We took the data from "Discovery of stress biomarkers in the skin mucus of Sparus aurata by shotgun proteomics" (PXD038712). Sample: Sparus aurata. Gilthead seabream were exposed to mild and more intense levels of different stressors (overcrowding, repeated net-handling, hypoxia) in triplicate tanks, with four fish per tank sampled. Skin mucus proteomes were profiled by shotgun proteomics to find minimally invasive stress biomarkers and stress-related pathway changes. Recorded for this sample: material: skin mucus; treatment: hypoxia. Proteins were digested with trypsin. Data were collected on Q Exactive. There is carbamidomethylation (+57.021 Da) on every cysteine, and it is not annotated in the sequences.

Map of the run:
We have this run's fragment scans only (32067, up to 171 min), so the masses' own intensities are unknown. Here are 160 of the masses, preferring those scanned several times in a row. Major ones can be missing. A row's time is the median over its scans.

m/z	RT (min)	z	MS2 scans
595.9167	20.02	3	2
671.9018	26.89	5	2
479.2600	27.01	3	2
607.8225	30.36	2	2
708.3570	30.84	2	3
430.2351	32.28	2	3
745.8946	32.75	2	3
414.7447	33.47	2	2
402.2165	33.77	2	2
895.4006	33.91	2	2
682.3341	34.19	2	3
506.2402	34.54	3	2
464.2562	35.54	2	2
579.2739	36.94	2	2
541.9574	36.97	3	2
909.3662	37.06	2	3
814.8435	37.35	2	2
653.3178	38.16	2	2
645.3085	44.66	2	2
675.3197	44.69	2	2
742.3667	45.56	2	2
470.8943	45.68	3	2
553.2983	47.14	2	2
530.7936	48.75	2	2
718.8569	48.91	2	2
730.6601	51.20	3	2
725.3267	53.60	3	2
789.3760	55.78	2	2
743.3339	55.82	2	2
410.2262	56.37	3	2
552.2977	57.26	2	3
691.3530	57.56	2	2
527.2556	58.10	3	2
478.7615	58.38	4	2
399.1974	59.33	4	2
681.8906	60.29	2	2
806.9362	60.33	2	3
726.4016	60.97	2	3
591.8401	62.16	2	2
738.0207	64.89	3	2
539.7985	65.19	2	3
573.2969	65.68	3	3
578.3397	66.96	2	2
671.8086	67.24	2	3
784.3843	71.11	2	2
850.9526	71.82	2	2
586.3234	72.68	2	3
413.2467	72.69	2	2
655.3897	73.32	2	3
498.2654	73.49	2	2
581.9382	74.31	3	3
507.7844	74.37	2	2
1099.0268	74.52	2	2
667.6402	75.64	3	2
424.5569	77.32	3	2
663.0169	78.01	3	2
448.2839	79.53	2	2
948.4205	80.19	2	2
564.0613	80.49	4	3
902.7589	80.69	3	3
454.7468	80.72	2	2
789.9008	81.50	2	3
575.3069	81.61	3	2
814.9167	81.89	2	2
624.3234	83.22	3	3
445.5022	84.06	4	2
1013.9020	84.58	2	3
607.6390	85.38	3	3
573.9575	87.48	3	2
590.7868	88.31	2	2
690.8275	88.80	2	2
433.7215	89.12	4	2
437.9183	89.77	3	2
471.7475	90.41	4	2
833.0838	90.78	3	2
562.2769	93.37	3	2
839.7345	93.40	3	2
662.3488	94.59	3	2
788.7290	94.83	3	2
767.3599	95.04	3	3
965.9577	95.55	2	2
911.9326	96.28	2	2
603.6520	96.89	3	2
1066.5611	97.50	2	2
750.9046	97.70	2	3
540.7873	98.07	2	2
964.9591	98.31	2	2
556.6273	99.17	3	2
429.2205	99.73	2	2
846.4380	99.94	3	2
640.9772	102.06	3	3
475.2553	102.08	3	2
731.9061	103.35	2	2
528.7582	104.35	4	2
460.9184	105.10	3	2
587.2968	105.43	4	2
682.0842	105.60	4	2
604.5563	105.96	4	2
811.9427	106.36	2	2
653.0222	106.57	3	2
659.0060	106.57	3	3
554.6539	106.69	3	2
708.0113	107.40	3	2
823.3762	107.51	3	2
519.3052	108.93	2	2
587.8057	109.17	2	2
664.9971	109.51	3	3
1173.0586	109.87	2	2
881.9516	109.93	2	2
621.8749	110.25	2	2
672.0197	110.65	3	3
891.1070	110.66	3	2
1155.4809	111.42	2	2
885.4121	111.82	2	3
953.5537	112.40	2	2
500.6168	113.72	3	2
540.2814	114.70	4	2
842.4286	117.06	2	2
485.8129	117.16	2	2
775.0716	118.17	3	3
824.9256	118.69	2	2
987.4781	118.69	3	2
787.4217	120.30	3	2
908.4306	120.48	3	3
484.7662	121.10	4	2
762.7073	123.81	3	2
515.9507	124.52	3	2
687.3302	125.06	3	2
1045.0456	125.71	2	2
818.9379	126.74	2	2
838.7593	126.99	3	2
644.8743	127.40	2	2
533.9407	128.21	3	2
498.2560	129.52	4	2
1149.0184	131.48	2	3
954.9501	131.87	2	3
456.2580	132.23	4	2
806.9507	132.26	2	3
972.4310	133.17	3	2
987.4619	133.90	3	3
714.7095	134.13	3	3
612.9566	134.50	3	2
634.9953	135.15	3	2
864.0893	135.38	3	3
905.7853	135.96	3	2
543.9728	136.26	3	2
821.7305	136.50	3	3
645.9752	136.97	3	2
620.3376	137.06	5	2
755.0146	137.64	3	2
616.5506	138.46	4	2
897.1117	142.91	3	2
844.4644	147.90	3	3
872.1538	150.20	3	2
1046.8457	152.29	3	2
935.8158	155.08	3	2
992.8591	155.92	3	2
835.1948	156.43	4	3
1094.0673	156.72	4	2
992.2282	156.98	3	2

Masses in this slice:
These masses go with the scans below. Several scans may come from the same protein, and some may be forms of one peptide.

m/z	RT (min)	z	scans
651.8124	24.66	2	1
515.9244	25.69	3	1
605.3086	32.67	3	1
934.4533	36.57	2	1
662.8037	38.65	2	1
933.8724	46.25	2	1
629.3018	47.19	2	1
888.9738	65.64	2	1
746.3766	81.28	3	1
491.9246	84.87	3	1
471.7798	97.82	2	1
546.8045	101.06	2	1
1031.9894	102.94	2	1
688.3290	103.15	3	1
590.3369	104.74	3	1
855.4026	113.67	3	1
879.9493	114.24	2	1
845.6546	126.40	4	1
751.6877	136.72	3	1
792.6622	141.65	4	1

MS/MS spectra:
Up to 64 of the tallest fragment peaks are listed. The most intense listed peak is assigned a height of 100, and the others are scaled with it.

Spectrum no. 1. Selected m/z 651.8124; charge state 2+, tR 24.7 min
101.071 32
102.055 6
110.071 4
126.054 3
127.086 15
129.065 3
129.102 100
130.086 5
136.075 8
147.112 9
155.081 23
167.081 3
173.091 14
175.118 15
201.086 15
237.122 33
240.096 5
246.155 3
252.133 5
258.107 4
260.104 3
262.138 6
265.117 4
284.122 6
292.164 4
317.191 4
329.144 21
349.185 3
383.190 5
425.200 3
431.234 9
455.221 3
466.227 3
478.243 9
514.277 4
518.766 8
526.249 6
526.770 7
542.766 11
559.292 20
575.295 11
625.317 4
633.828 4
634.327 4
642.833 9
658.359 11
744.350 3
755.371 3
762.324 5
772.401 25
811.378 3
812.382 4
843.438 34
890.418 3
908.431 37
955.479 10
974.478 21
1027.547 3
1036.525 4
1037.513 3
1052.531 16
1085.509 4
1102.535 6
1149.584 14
Matches: {"AEQMANVQNAAR": 0.99}
Source protein: Tight junction protein 2a (zona occludens 2) (TJP2, A0A671XIC6)
Fragment ions: Q immonium (101.071), E immonium (102.055), a2 (173.091), y1 (175.118), b2 (201.086), y2 (246.155), y3 (317.191), b3 (329.144), y4 (431.234), y5 (559.292), y6 (658.359), y7-17 (755.371), y7 (772.401), y8 (843.438), y9 (974.478), y10-17 (1085.509), y10 (1102.535)
Another precursor seems to contribute: GPPPPPTASEPTR [z=2] - b2 (155.081), b3 (252.133), b4 (349.185), y9 (955.479), y10 (1052.531), y11 (1149.584)

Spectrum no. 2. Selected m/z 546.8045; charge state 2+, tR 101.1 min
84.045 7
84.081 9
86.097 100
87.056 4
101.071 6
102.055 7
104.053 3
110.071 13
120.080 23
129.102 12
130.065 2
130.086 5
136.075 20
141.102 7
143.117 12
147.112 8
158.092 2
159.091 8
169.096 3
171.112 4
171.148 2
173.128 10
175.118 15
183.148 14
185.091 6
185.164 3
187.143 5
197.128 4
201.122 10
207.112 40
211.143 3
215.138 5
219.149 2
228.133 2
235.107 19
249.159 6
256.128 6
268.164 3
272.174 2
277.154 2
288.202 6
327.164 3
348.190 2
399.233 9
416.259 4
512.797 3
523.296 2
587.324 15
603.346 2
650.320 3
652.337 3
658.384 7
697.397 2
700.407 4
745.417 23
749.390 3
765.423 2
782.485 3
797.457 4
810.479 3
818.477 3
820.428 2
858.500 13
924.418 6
Matches: {"SFLSLEQIR": 0.99}
Source protein: Metalloendopeptidase (LOC115566826, A0A671WIS2)
Fragment ions: E-18 immonium (84.045), L/I immonium (86.097), Q immonium (101.071), E immonium (102.055), F immonium (120.080), y1-17 (158.092), LS-28 internal (173.128), y1 (175.118), LS internal (201.122), a2 (207.112), b2 (235.107), y2 (288.202), b3 (348.190), y3-17 (399.233), y3 (416.259), y5 (658.384), y6 (745.417), y7 (858.500)

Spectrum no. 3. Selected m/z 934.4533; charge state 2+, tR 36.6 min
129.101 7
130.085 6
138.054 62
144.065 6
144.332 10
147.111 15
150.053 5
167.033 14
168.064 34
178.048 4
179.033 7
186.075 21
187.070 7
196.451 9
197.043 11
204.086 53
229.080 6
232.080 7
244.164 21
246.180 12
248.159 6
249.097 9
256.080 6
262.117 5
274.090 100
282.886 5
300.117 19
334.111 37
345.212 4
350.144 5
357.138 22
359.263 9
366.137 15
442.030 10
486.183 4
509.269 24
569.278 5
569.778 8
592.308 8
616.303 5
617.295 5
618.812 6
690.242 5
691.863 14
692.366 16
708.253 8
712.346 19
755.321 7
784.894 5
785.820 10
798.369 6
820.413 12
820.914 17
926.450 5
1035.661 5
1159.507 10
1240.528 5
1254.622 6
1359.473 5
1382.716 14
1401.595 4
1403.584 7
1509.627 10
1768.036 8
Matches: {"(ac)-ADAGEPEGPERKDDIVK": 0.90}
Source protein: Translation initiation factor eIF2B subunit delta (EIF2B4, A0A671VAZ4)
Fragment ions: y1-18 (129.101), y1-17 (130.085), y1 (147.111), b2 (229.080), y2 (246.180), b3 (300.117), b4 (357.138), y3 (359.263), b5 (486.183), y12^2 (691.863), y12^2 M+1 (692.366), b14^2 (755.321), y14^2 (784.894), y15^2 (820.413), y15^2 M+1 (820.914), y12 (1382.716), b14 (1509.627)

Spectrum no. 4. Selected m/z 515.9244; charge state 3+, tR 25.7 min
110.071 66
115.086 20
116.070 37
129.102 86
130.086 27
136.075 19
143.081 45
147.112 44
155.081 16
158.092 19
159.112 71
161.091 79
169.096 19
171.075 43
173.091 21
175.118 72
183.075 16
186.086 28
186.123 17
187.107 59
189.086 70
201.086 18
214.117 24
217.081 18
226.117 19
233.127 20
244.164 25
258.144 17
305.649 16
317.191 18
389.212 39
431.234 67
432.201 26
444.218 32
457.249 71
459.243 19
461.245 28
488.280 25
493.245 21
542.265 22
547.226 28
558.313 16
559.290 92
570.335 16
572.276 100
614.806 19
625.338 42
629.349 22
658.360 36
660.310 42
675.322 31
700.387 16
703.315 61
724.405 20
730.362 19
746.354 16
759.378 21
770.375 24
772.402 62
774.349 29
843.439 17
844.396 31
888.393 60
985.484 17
Against scan 1, the neutral mass is about 243.14 Da heavier. The peaks in common include scan 1's y1, y3, y4, y5, y6, y7 and y8. Shifted by that mass: that scan's b2 to 444.218 (b4 here), b3 to 572.276 (b5 here).
Matches: {"SRAEQMANVQNAAR": 0.99}
Source protein: Tight junction protein 2a (zona occludens 2) (TJP2, A0A671XIC6)
Fragment ions: b3^2 (158.092), y1 (175.118), y3 (317.191), y4 (431.234), b4 (444.218), y5-17 (542.265), y5 (559.290), b5 (572.276), y6 (658.360), a6 (675.322), b6 (703.315), a7 (746.354), y7 (772.402), b7 (774.349), y8 (843.439), b8 (888.393)
Another precursor seems to contribute: EAEAAVFHR [z=2] - b2 (201.086), y3 (459.243), y4 (558.313), y5 (629.349), y6 (700.387)

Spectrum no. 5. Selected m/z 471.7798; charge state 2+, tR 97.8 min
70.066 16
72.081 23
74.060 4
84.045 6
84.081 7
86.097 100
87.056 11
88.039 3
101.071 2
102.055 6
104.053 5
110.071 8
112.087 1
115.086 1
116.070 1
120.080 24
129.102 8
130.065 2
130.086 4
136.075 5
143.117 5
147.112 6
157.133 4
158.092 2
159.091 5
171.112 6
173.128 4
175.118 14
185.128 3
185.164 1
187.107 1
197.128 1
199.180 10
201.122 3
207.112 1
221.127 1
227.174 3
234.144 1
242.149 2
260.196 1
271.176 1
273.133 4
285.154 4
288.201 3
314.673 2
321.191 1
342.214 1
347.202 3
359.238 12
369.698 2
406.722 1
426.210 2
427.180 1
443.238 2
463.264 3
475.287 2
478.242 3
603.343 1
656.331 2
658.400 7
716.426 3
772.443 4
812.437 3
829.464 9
Matches: {"LGNWLAIR": 0.99}
Source protein: Tight junction protein 2a (zona occludens 2) (TJP2, A0A671XIC6)
Fragment ions: L/I immonium (86.097), N immonium (87.056), R-17 immonium (112.087), a2 (143.117), LA-28 internal (157.133), y1-17 (158.092), W immonium (159.091), b2 (171.112), y1 (175.118), LA internal (185.128), y2-17 (271.176), b3 (285.154), y2 (288.201), y5-17^2 (321.191), y3-17 (342.214), y3 (359.238), y7-17^2 (406.722), prec-17^2 (463.264), y5 (658.400), y6 (772.443), y7-17 (812.437), y7 (829.464)

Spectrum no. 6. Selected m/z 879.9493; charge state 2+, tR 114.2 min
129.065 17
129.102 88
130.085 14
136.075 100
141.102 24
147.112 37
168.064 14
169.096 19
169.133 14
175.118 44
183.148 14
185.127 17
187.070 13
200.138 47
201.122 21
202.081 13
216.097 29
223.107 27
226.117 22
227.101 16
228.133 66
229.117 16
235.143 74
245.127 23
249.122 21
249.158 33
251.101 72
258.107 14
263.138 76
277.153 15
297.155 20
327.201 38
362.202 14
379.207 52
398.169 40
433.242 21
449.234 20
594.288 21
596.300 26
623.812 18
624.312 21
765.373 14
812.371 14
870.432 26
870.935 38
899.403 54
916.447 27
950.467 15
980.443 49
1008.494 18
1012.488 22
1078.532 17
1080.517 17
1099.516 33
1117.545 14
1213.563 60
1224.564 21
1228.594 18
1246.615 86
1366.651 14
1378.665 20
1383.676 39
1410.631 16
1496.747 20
Matches: {"VYIGINSLSTDFSSQK": 0.99}
Source protein: Grainyhead like transcription factor 3 (GRHL3, A0A671V9E5)
Fragment ions: y1-18 (129.102), y1-17 (130.085), Y immonium (136.075), y1 (147.112), a2 (235.143), b2-18 (245.127), b2 (263.138), y3 (362.202), b4 (433.242), y4 (449.234), y5 (596.300), y7 (812.371), prec-18^2 (870.935), y8 (899.403), y9 (1012.488), y10 (1099.516), y11 (1213.563), y13-17 (1366.651), y13 (1383.676), y14 (1496.747)

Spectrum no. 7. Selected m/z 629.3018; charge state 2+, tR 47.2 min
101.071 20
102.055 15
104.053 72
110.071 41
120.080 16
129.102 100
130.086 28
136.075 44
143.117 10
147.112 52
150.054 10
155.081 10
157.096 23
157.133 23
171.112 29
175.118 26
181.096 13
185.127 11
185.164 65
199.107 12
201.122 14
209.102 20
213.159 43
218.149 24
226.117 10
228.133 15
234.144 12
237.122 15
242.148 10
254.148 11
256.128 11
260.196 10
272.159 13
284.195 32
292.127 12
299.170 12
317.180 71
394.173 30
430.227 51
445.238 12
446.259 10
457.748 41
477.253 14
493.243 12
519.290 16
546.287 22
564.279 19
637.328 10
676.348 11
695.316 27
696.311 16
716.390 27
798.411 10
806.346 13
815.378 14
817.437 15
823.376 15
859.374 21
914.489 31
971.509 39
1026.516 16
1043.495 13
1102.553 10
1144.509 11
Matches: {"IGTYQMAVCSK": 0.99}
Source protein: Translation initiation factor eIF2B subunit alpha (EIF2B1, A0A671UNS2)
Fragment ions: Q immonium (101.071), M immonium (104.053), y1-18 (129.102), y1-17 (130.086), Y immonium (136.075), a2 (143.117), y1 (147.112), b2 (171.112), y2 (234.144), b3-18 (254.148), b3 (272.159), y3 (394.173), y4 (493.243), y5 (564.279), y6 (695.316), y7-17 (806.346), y7 (823.376), y10 (1144.509)
Another precursor seems to contribute: VIAINAEDPDAK [z=2] - b2 (213.159), y2 (218.149), b3 (284.195), y4 (430.227), y8 (859.374), y10 (1043.495)

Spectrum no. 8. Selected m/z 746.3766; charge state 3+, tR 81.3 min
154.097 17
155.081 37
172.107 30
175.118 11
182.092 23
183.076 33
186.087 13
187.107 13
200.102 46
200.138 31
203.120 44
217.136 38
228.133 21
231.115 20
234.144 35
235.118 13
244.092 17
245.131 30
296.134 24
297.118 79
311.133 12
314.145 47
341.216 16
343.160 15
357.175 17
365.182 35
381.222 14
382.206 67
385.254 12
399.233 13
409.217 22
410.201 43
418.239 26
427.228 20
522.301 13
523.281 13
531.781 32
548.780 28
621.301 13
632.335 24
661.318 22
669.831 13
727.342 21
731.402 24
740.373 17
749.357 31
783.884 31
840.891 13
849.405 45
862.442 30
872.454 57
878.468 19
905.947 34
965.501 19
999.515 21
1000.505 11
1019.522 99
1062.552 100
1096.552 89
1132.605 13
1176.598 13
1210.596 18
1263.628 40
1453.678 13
Matches: {"QANIIMLDQNPHIQQQMSK": 0.99}
Source protein: Metalloendopeptidase (LOC115566826, A0A671WIS2)
Fragment ions: a2 (172.107), b2-18 (182.092), b2-17 (183.076), AN internal (186.087), b2 (200.102), NI-28 internal (200.138), IM-28 internal (217.136), NI internal (228.133), y2 (234.144), PH internal (235.118), DQ internal (244.092), IM internal (245.131), b3-18 (296.134), b3-17 (297.118), b3 (314.145), NII internal (341.216), LDQ internal (357.175), y3 (365.182), a4 (399.233), b4-18 (409.217), b4-17 (410.201), b4 (427.228), b5-18 (522.301), b5-17 (523.281), y9^2 (548.780), y5 (621.301), y11-17^2 (661.318), y11^2 (669.831), y12^2 (727.342), prec-18^3 (740.373), y6 (749.357), y13^2 (783.884), y14-17^2 (840.891), y14^2 (849.405), y7 (862.442), y15^2 (905.947), y9 (1096.552), y10 (1210.596), y12 (1453.678)
Another precursor seems to contribute: MVSNPSFVVDGVSR [z=2] - y1 (175.118), b2 (231.115), y4 (418.239), y6 (632.335), y7 (731.402), y8 (878.468), y9 (965.501), y10 (1062.552), y11 (1176.598), y12 (1263.628)

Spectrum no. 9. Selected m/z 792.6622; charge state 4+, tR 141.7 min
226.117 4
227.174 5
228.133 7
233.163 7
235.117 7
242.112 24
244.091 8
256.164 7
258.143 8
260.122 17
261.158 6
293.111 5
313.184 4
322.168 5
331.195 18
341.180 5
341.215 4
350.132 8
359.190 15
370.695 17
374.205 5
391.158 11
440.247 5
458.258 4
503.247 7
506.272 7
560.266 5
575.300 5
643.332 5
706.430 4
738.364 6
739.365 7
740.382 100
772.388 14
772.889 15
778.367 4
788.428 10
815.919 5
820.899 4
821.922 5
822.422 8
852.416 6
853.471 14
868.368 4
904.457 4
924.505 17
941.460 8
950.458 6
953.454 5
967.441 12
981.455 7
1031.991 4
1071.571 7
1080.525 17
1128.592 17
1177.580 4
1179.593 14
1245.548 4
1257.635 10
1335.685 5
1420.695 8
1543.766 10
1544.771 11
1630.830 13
Matches: {"TTGVVLDSGDGVTHVVPIYEGFAIPHSIMR": 0.90}
Source protein: Actin related protein 1B (ACTR1A, A0A671VYM3)
Fragment ions: PH internal (235.117), b3-18 (242.112), GVV internal (256.164), TGV internal (258.143), b3 (260.122), YE internal (293.111), y5^2 (322.168), a4 (331.195), b4-18 (341.180), YEG internal (350.132), b4 (359.190), y6^2 (370.695), PIY internal (374.205), b5-18 (440.247), b5 (458.258), PIYE internal (503.247), y4 (506.272), PIYEG internal (560.266), y5 (643.332), y6 (740.382), y14^2 (815.919), y7 (853.471), y8 (924.505), y9 (1071.571), y10 (1128.592), y11 (1257.635), y12 (1420.695), y14 (1630.830)

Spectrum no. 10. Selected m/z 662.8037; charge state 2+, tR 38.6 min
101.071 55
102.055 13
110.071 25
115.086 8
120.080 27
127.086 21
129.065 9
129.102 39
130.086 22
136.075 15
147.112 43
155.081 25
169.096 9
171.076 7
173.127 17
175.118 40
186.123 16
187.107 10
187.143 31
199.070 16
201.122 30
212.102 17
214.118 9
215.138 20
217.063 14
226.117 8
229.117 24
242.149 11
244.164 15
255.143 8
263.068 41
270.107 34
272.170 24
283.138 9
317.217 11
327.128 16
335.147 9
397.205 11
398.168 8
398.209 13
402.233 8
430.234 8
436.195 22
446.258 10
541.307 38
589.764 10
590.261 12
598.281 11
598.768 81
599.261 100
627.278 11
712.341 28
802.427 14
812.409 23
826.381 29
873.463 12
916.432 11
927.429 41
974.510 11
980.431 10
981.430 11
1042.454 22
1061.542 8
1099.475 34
Matches: {"AGPGDTNIYTCR": 0.99}
Source protein: Myosin, light chain kinase 5 (mylk5, A0A671XSJ6)
Fragment ions: a2 (101.071), GP-28 internal (127.086), b2 (129.065), Y immonium (136.075), GP internal (155.081), y1 (175.118), GPG internal (212.102), b3 (226.117), a4 (255.143), PGD internal (270.107), b4 (283.138), GPGD internal (327.128), y2 (335.147), b5 (398.168), y3 (436.195), y10-18^2 (589.764), y10-18^2 M+1 (590.261), PGDTNI internal (598.281), y10^2 (598.768), y4 (599.261), y11^2 (627.278), y5 (712.341), y6 (826.381), y7 (927.429), y8 (1042.454), y9 (1099.475)

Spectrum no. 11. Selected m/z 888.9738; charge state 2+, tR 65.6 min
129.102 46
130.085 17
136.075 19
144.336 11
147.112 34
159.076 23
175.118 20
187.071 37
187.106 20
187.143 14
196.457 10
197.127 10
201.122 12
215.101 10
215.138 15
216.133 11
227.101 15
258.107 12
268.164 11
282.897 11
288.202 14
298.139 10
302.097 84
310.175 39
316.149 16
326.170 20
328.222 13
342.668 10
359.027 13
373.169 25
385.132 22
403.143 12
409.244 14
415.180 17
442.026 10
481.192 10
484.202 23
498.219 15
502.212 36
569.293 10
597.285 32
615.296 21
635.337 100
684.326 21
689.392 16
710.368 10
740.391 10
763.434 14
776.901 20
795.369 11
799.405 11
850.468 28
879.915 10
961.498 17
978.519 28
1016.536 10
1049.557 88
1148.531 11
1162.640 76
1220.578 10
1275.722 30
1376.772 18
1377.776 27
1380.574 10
Matches: {"GEDVTILAQSKPEVYK": 0.99}
Source protein: Tight junction protein 2a (zona occludens 2) (TJP2, A0A671XIC6)
Fragment ions: y1-18 (129.102), y1-17 (130.085), Y immonium (136.075), y1 (147.112), a2 (159.076), b2 (187.071), DV-28 internal (187.106), TI-28 internal (187.143), TI-18 internal (197.127), VT internal (201.122), DV internal (215.101), TI internal (215.138), SK internal (216.133), PE internal (227.101), DVT-18 internal (298.139), b3 (302.097), y2 (310.175), DVT internal (316.149), PEV internal (326.170), TIL internal (328.222), y3 (409.244), b5-18 (484.202), b5 (502.212), b6-18 (597.285), b6 (615.296), y5 (635.337), b7-18 (710.368), y6 (763.434), y7 (850.468), y8-17 (961.498), y8 (978.519), y9 (1049.557), y10 (1162.640), y11 (1275.722), y12 (1376.772), y12 M+1 (1377.776)

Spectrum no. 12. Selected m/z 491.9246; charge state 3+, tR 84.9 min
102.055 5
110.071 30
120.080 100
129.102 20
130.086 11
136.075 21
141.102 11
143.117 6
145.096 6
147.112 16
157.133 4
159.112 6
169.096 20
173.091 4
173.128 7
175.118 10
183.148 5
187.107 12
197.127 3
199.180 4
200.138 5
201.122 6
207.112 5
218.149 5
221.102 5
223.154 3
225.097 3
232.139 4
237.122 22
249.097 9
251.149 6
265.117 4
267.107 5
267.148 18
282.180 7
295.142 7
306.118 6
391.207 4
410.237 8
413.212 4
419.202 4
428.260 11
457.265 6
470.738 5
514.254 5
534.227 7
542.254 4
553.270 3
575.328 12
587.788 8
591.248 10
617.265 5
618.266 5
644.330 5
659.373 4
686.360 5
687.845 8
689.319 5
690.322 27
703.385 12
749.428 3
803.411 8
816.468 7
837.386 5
Matches: {"VSLFSHLHQYSR": 0.99}
Source protein: Translation initiation factor eIF2B subunit delta (EIF2B4, A0A671VAZ4)
Fragment ions: H immonium (110.071), F immonium (120.080), Y immonium (136.075), a2 (159.112), b2-18 (169.096), SL-28 internal (173.128), y1 (175.118), b2 (187.107), SL internal (201.122), HL-28 internal (223.154), SH internal (225.097), HL internal (251.149), b3-18 (282.180), y7^2 (470.738), y8^2 (514.254), y4 (553.270), y9^2 (587.788), y10^2 (644.330), y11^2 (687.845), y5 (690.322), y6 (803.411)

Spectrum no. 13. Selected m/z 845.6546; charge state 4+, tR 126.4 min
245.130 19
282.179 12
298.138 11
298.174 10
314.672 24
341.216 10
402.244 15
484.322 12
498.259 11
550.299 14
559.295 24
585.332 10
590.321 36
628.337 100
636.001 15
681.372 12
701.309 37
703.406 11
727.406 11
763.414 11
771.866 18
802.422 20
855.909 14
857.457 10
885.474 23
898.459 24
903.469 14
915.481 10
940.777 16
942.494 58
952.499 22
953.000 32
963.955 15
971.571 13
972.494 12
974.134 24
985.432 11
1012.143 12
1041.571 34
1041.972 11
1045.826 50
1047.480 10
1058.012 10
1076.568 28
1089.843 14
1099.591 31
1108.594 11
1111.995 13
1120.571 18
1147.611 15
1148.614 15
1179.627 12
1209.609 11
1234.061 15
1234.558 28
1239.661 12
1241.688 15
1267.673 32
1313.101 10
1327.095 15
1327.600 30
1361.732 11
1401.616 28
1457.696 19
Matches: {"LMTDVTGNPEEERRAEFYQEAWVPEAVGR": 0.90}
Source protein: SWI/SNF related BAF chromatin remodeling complex subunit D2 (SMARCD2, A0A671UHL1)
Fragment ions: b2 (245.130), PEA internal (298.138), y6^2 (314.672), y4 (402.244), y6 (628.337), y7 (727.406), y24^3 (940.777), y26^3 (1012.143), y27^3 (1045.826), b21^2 (1234.061), b21^2 M+1 (1234.558), b22^2 (1327.095), b22^2 M+1 (1327.600)

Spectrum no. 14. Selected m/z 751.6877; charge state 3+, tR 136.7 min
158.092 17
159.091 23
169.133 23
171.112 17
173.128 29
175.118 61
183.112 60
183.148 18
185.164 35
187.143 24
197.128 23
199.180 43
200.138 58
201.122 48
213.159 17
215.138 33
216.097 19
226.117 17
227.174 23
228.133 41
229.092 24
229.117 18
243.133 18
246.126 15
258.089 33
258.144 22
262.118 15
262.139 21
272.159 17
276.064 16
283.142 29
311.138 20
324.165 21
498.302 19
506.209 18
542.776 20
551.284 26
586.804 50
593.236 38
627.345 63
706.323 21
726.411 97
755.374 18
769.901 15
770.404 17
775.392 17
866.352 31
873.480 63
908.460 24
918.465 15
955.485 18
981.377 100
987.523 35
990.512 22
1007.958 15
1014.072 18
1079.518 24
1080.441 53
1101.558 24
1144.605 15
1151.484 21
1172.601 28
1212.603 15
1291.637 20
Matches: {"RLVEEVFNNAVDCLSDEDK at M+1": 0.99}
Source protein: Exosome RNA helicase MTR4 (MTREX, A0A671V4T6)
Fragment ions: y2 (262.139), b4 (498.302), y4 (506.209), b9-17^2 (542.776), b9^2 (551.284), b10^2 (586.804), y5 (593.236), b5 (627.345), y6 (706.323), b6 (726.411), y7 (866.352), b7 (873.480), y8 (981.377), b8 (987.523), y9 (1080.441), b9 (1101.558), a10 (1144.605), y10 (1151.484), b10 (1172.601)

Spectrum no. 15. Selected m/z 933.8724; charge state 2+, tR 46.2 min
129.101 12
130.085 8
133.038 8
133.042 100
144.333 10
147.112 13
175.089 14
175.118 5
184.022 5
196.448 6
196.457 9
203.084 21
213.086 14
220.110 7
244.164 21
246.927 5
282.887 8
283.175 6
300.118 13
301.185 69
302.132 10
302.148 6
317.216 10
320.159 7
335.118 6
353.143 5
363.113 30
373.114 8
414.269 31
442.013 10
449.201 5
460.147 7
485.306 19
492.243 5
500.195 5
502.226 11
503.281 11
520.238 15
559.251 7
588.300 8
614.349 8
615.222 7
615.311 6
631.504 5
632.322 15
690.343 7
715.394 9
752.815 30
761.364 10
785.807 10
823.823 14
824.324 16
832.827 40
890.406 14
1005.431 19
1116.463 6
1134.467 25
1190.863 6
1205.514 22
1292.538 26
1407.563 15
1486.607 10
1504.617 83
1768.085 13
Matches: {"AMCPDSAEDEEEGEGLK": 0.99}
Source protein: PH and SEC7 domain-containing protein 3-like (LOC115592823, A0A671YNU8)
Fragment ions: y1-18 (129.101), y1-17 (130.085), C(cam) immonium (133.042), y1 (147.112), a2 (175.089), b2 (203.084), PD internal (213.086), PDS internal (300.118), y3 (317.216), a3 (335.118), b3 (363.113), CPD internal (373.114), CPDS internal (460.147), PDSAE internal (500.195), y5 (503.281), PDSAED internal (615.222), y6 (632.322), y14^2 (752.815), y7 (761.364), y15-18^2 (823.823), y15-17^2 (824.324), y15^2 (832.827), y8 (890.406), y9 (1005.431), y10-18 (1116.463), y10 (1134.467), y11 (1205.514), y12 (1292.538), y13 (1407.563), y14-18 (1486.607), y14 (1504.617)

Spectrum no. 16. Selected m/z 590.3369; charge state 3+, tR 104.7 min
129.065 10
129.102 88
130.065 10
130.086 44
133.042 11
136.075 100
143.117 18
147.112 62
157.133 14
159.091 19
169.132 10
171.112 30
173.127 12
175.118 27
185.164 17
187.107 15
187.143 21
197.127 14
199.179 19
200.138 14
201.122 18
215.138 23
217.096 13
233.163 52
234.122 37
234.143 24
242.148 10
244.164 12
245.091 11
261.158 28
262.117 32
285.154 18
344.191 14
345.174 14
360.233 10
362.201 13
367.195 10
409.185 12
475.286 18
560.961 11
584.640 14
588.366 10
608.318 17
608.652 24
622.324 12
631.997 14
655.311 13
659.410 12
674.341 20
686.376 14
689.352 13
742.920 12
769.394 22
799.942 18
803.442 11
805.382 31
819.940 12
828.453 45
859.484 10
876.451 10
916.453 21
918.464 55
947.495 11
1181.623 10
Matches: {"LGNINRLEAEALLQSK": 0.99}
Source protein: Phosphatidylinositol 3-kinase regulatory subunit alpha (PIK3R1, A0A671WK11)
Fragment ions: y1-18 (129.102), y1-17 (130.086), a2 (143.117), y1 (147.112), b2 (171.112), y2 (234.143), b3 (285.154), y3-18 (344.191), y3-17 (345.174), y3 (362.201), y4 (475.286), y5 (588.366), y6 (659.410), y12^2 (686.376), y13^2 (742.920), y14^2 (799.942), y15-17^2 (819.940), y15^2 (828.453), y8 (859.484), b11 (1181.623)

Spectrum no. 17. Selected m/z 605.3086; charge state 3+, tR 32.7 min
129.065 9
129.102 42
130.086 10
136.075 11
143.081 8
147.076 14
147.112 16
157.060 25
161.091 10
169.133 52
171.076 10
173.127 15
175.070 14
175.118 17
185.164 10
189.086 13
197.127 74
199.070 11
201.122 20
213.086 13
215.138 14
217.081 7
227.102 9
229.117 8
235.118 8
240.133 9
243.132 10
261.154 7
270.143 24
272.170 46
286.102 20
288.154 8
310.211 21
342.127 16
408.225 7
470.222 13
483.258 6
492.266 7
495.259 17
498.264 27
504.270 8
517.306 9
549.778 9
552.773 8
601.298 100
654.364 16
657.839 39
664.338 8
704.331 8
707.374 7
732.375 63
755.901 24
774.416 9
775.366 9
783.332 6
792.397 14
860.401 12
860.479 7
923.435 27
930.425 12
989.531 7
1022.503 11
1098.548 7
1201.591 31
Matches: {"SSEPVLPDEKPHPEPR": 0.99}
Source protein: Tight junction protein 2a (zona occludens 2) (TJP2, A0A671XIC6)
Fragment ions: a2 (147.076), b2-18 (157.060), PV-28 internal (169.133), b2 (175.070), y1 (175.118), PV internal (197.127), SE-18 internal (199.070), PD internal (213.086), SE internal (217.081), EP internal (227.102), PH internal (235.118), y2 (272.170), b3-18 (286.102), PVL internal (310.211), PDE internal (342.127), PDEK internal (470.222), y8^2 (495.259), y4 (498.264), y13^3 (504.270), y9^2 (552.773), y10^2 (601.298), y11^2 (657.839), PDEKPH internal (704.331), y12^2 (707.374), y6 (732.375), y13^2 (755.901), y10 (1201.591)
Another precursor seems to contribute: STVMQQQFNK [z=2] - y1 (147.112), b2 (189.086), y2 (261.154), b3 (288.154), y3 (408.225), y5 (664.338), y6 (792.397), y7 (923.435), y8 (1022.503)

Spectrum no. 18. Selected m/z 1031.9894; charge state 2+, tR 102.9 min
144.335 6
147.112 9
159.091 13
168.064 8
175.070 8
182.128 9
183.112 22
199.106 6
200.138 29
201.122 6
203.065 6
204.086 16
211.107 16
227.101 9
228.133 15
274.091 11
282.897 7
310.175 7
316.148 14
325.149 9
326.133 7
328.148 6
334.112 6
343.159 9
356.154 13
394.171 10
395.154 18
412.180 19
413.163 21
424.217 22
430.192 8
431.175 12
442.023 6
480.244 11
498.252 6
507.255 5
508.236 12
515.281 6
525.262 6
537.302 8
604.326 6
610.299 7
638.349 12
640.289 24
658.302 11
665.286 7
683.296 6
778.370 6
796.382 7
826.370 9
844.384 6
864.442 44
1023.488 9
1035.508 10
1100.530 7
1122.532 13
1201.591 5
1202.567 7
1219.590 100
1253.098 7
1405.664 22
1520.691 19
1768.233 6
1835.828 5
Matches: {"QVDSIDWPSGNPETINYK": 0.99}
Source protein: YKT6 v-SNARE homolog (S. cerevisiae) (YKT6, A0A671Y4I5)
Fragment ions: y1 (147.112), W immonium (159.091), DS-28 internal (175.070), SI-18 internal (183.112), PE-28 internal (199.106), a2 (200.138), SI internal (201.122), DS internal (203.065), b2-17 (211.107), PE internal (227.101), b2 (228.133), y2 (310.175), DSI internal (316.148), b3-18 (325.149), b3-17 (326.133), PET internal (328.148), b3 (343.159), PSGN internal (356.154), b4-18 (412.180), b4-17 (413.163), y3 (424.217), b4 (430.192), DSID internal (431.175), b5-18 (525.262), y4 (537.302), y11^2 (610.299), y5 (638.349), b6-18 (640.289), b6 (658.302), b7-18 (826.370), b7 (844.384), y7 (864.442), y9 (1035.508), y10 (1122.532), y11-18 (1201.591), y11-17 (1202.567), y11 (1219.590), y12 (1405.664), y13 (1520.691), y16 (1835.828)

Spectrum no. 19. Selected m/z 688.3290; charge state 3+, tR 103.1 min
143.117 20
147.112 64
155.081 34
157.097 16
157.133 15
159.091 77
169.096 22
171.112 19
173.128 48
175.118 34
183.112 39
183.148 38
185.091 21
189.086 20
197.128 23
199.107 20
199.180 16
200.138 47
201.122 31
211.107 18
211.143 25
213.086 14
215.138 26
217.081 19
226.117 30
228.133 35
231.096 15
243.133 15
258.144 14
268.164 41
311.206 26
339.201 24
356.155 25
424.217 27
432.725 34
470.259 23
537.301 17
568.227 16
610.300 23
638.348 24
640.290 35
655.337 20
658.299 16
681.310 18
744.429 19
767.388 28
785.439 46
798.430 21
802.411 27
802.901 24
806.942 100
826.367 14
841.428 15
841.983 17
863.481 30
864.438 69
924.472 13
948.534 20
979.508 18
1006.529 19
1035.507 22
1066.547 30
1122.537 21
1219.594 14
The same neutral mass as scan 18, in a different charge state and at about the same time. Shared peaks include scan 18's y3, y4, y5, y7, y9, y10, y11 and y11^2.
Matches: {"QVDSIDWPSGNPETINYK": 0.99}
Source protein: YKT6 v-SNARE homolog (S. cerevisiae) (YKT6, A0A671Y4I5)
Fragment ions: y1 (147.112), W immonium (159.091), a2 (200.138), b2-17 (211.107), b2 (228.133), PSGN internal (356.155), y3 (424.217), y7^2 (432.725), y4 (537.301), y11^2 (610.300), y5 (638.348), b6-18 (640.290), b6 (658.299), y6 (767.388), b7-18 (826.367), y7 (864.438), y9 (1035.507), y10 (1122.537), y11 (1219.594)

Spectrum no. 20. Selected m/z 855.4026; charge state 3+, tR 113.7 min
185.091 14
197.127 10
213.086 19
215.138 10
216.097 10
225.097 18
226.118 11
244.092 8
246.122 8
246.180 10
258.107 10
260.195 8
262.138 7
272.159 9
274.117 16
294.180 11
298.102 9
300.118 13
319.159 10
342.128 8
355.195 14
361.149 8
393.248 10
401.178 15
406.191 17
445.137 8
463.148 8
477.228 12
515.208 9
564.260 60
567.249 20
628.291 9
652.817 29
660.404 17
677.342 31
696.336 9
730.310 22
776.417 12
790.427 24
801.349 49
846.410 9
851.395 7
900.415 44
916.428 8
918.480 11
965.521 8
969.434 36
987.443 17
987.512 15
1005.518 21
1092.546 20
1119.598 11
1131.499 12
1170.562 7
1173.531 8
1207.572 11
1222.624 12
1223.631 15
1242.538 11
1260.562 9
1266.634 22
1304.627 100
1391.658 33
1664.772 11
Matches: {"SHNGGIYAVSWSPDSSQLISASGDK at M+1": 0.90}
Source protein: WD repeat domain 1 (WDR1, A0A671UFW9)
Fragment ions: SP internal (185.091), PD internal (213.086), SQ internal (216.097), b2 (225.097), y2 (262.138), ISA internal (272.159), y6-17^2 (274.117), SPD internal (300.118), y3 (319.159), SWS internal (361.149), y4 (406.191), y5 (477.228), PDSSQ internal (515.208), y6 (564.260), PDSSQL internal (628.291), y13^2 (652.817), y7 (677.342), y14^2 (696.336), y8 (790.427), y9 (918.480), b10-17 (969.434), y10-18 (987.512), y10 (1005.518), y11 (1092.546), y12 (1207.572), b12-17 (1242.538), y13 (1304.627), y14 (1391.658), y16 (1664.772)

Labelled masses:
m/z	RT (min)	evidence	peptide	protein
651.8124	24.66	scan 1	AEQMANVQNAAR	TJP2
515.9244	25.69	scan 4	SRAEQMANVQNAAR	TJP2
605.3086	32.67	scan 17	SSEPVLPDEKPHPEPR	TJP2
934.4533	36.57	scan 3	(ac)-ADAGEPEGPERKDDIVK	EIF2B4
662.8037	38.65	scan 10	AGPGDTNIYTCR	mylk5
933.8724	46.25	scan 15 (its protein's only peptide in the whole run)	AMCPDSAEDEEEGEGLK	PH and SEC7 domain-containing protein 3-like (A0A671YNU8) (rests on one peptide)
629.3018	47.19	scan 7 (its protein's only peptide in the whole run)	IGTYQMAVCSK	EIF2B1 (rests on one peptide)
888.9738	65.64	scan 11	GEDVTILAQSKPEVYK	TJP2
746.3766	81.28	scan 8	QANIIMLDQNPHIQQQMSK	Metalloendopeptidase (A0A671WIS2)
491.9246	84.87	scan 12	VSLFSHLHQYSR	EIF2B4
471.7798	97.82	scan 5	LGNWLAIR	TJP2
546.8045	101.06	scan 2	SFLSLEQIR	Metalloendopeptidase (A0A671WIS2)
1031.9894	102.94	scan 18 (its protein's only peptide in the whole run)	QVDSIDWPSGNPETINYK	YKT6 (rests on one peptide)
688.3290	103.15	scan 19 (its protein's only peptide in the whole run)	QVDSIDWPSGNPETINYK	YKT6 (rests on one peptide)
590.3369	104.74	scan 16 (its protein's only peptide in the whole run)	LGNINRLEAEALLQSK	PIK3R1 (rests on one peptide)
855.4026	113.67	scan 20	SHNGGIYAVSWSPDSSQLISASGDK at M+1	WDR1
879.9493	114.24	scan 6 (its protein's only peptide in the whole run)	VYIGINSLSTDFSSQK	GRHL3 (rests on one peptide)
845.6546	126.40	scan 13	LMTDVTGNPEEERRAEFYQEAWVPEAVGR	SMARCD2
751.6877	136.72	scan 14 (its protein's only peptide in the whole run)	RLVEEVFNNAVDCLSDEDK at M+1	MTREX (rests on one peptide)
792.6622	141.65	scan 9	TTGVVLDSGDGVTHVVPIYEGFAIPHSIMR	ACTR1A

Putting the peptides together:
- Scans 1, 4, 5, 11 and 17: 5 peptides of Tight junction protein 2a (zona occludens 2) (TJP2, A0A671XIC6). These scans cover residues 706-721, 767-774, 791-804 and 1084-1099 of its 1307 residues.
- Scans 2 and 8: 2 peptides of Metalloendopeptidase (LOC115566826, A0A671WIS2). These scans cover residues 476-494 and 534-542 of its 576 residues.
- Scans 3 and 12: 2 peptides of Translation initiation factor eIF2B subunit delta (EIF2B4, A0A671VAZ4). These scans cover residues 2-18 and 197-208 of its 543 residues.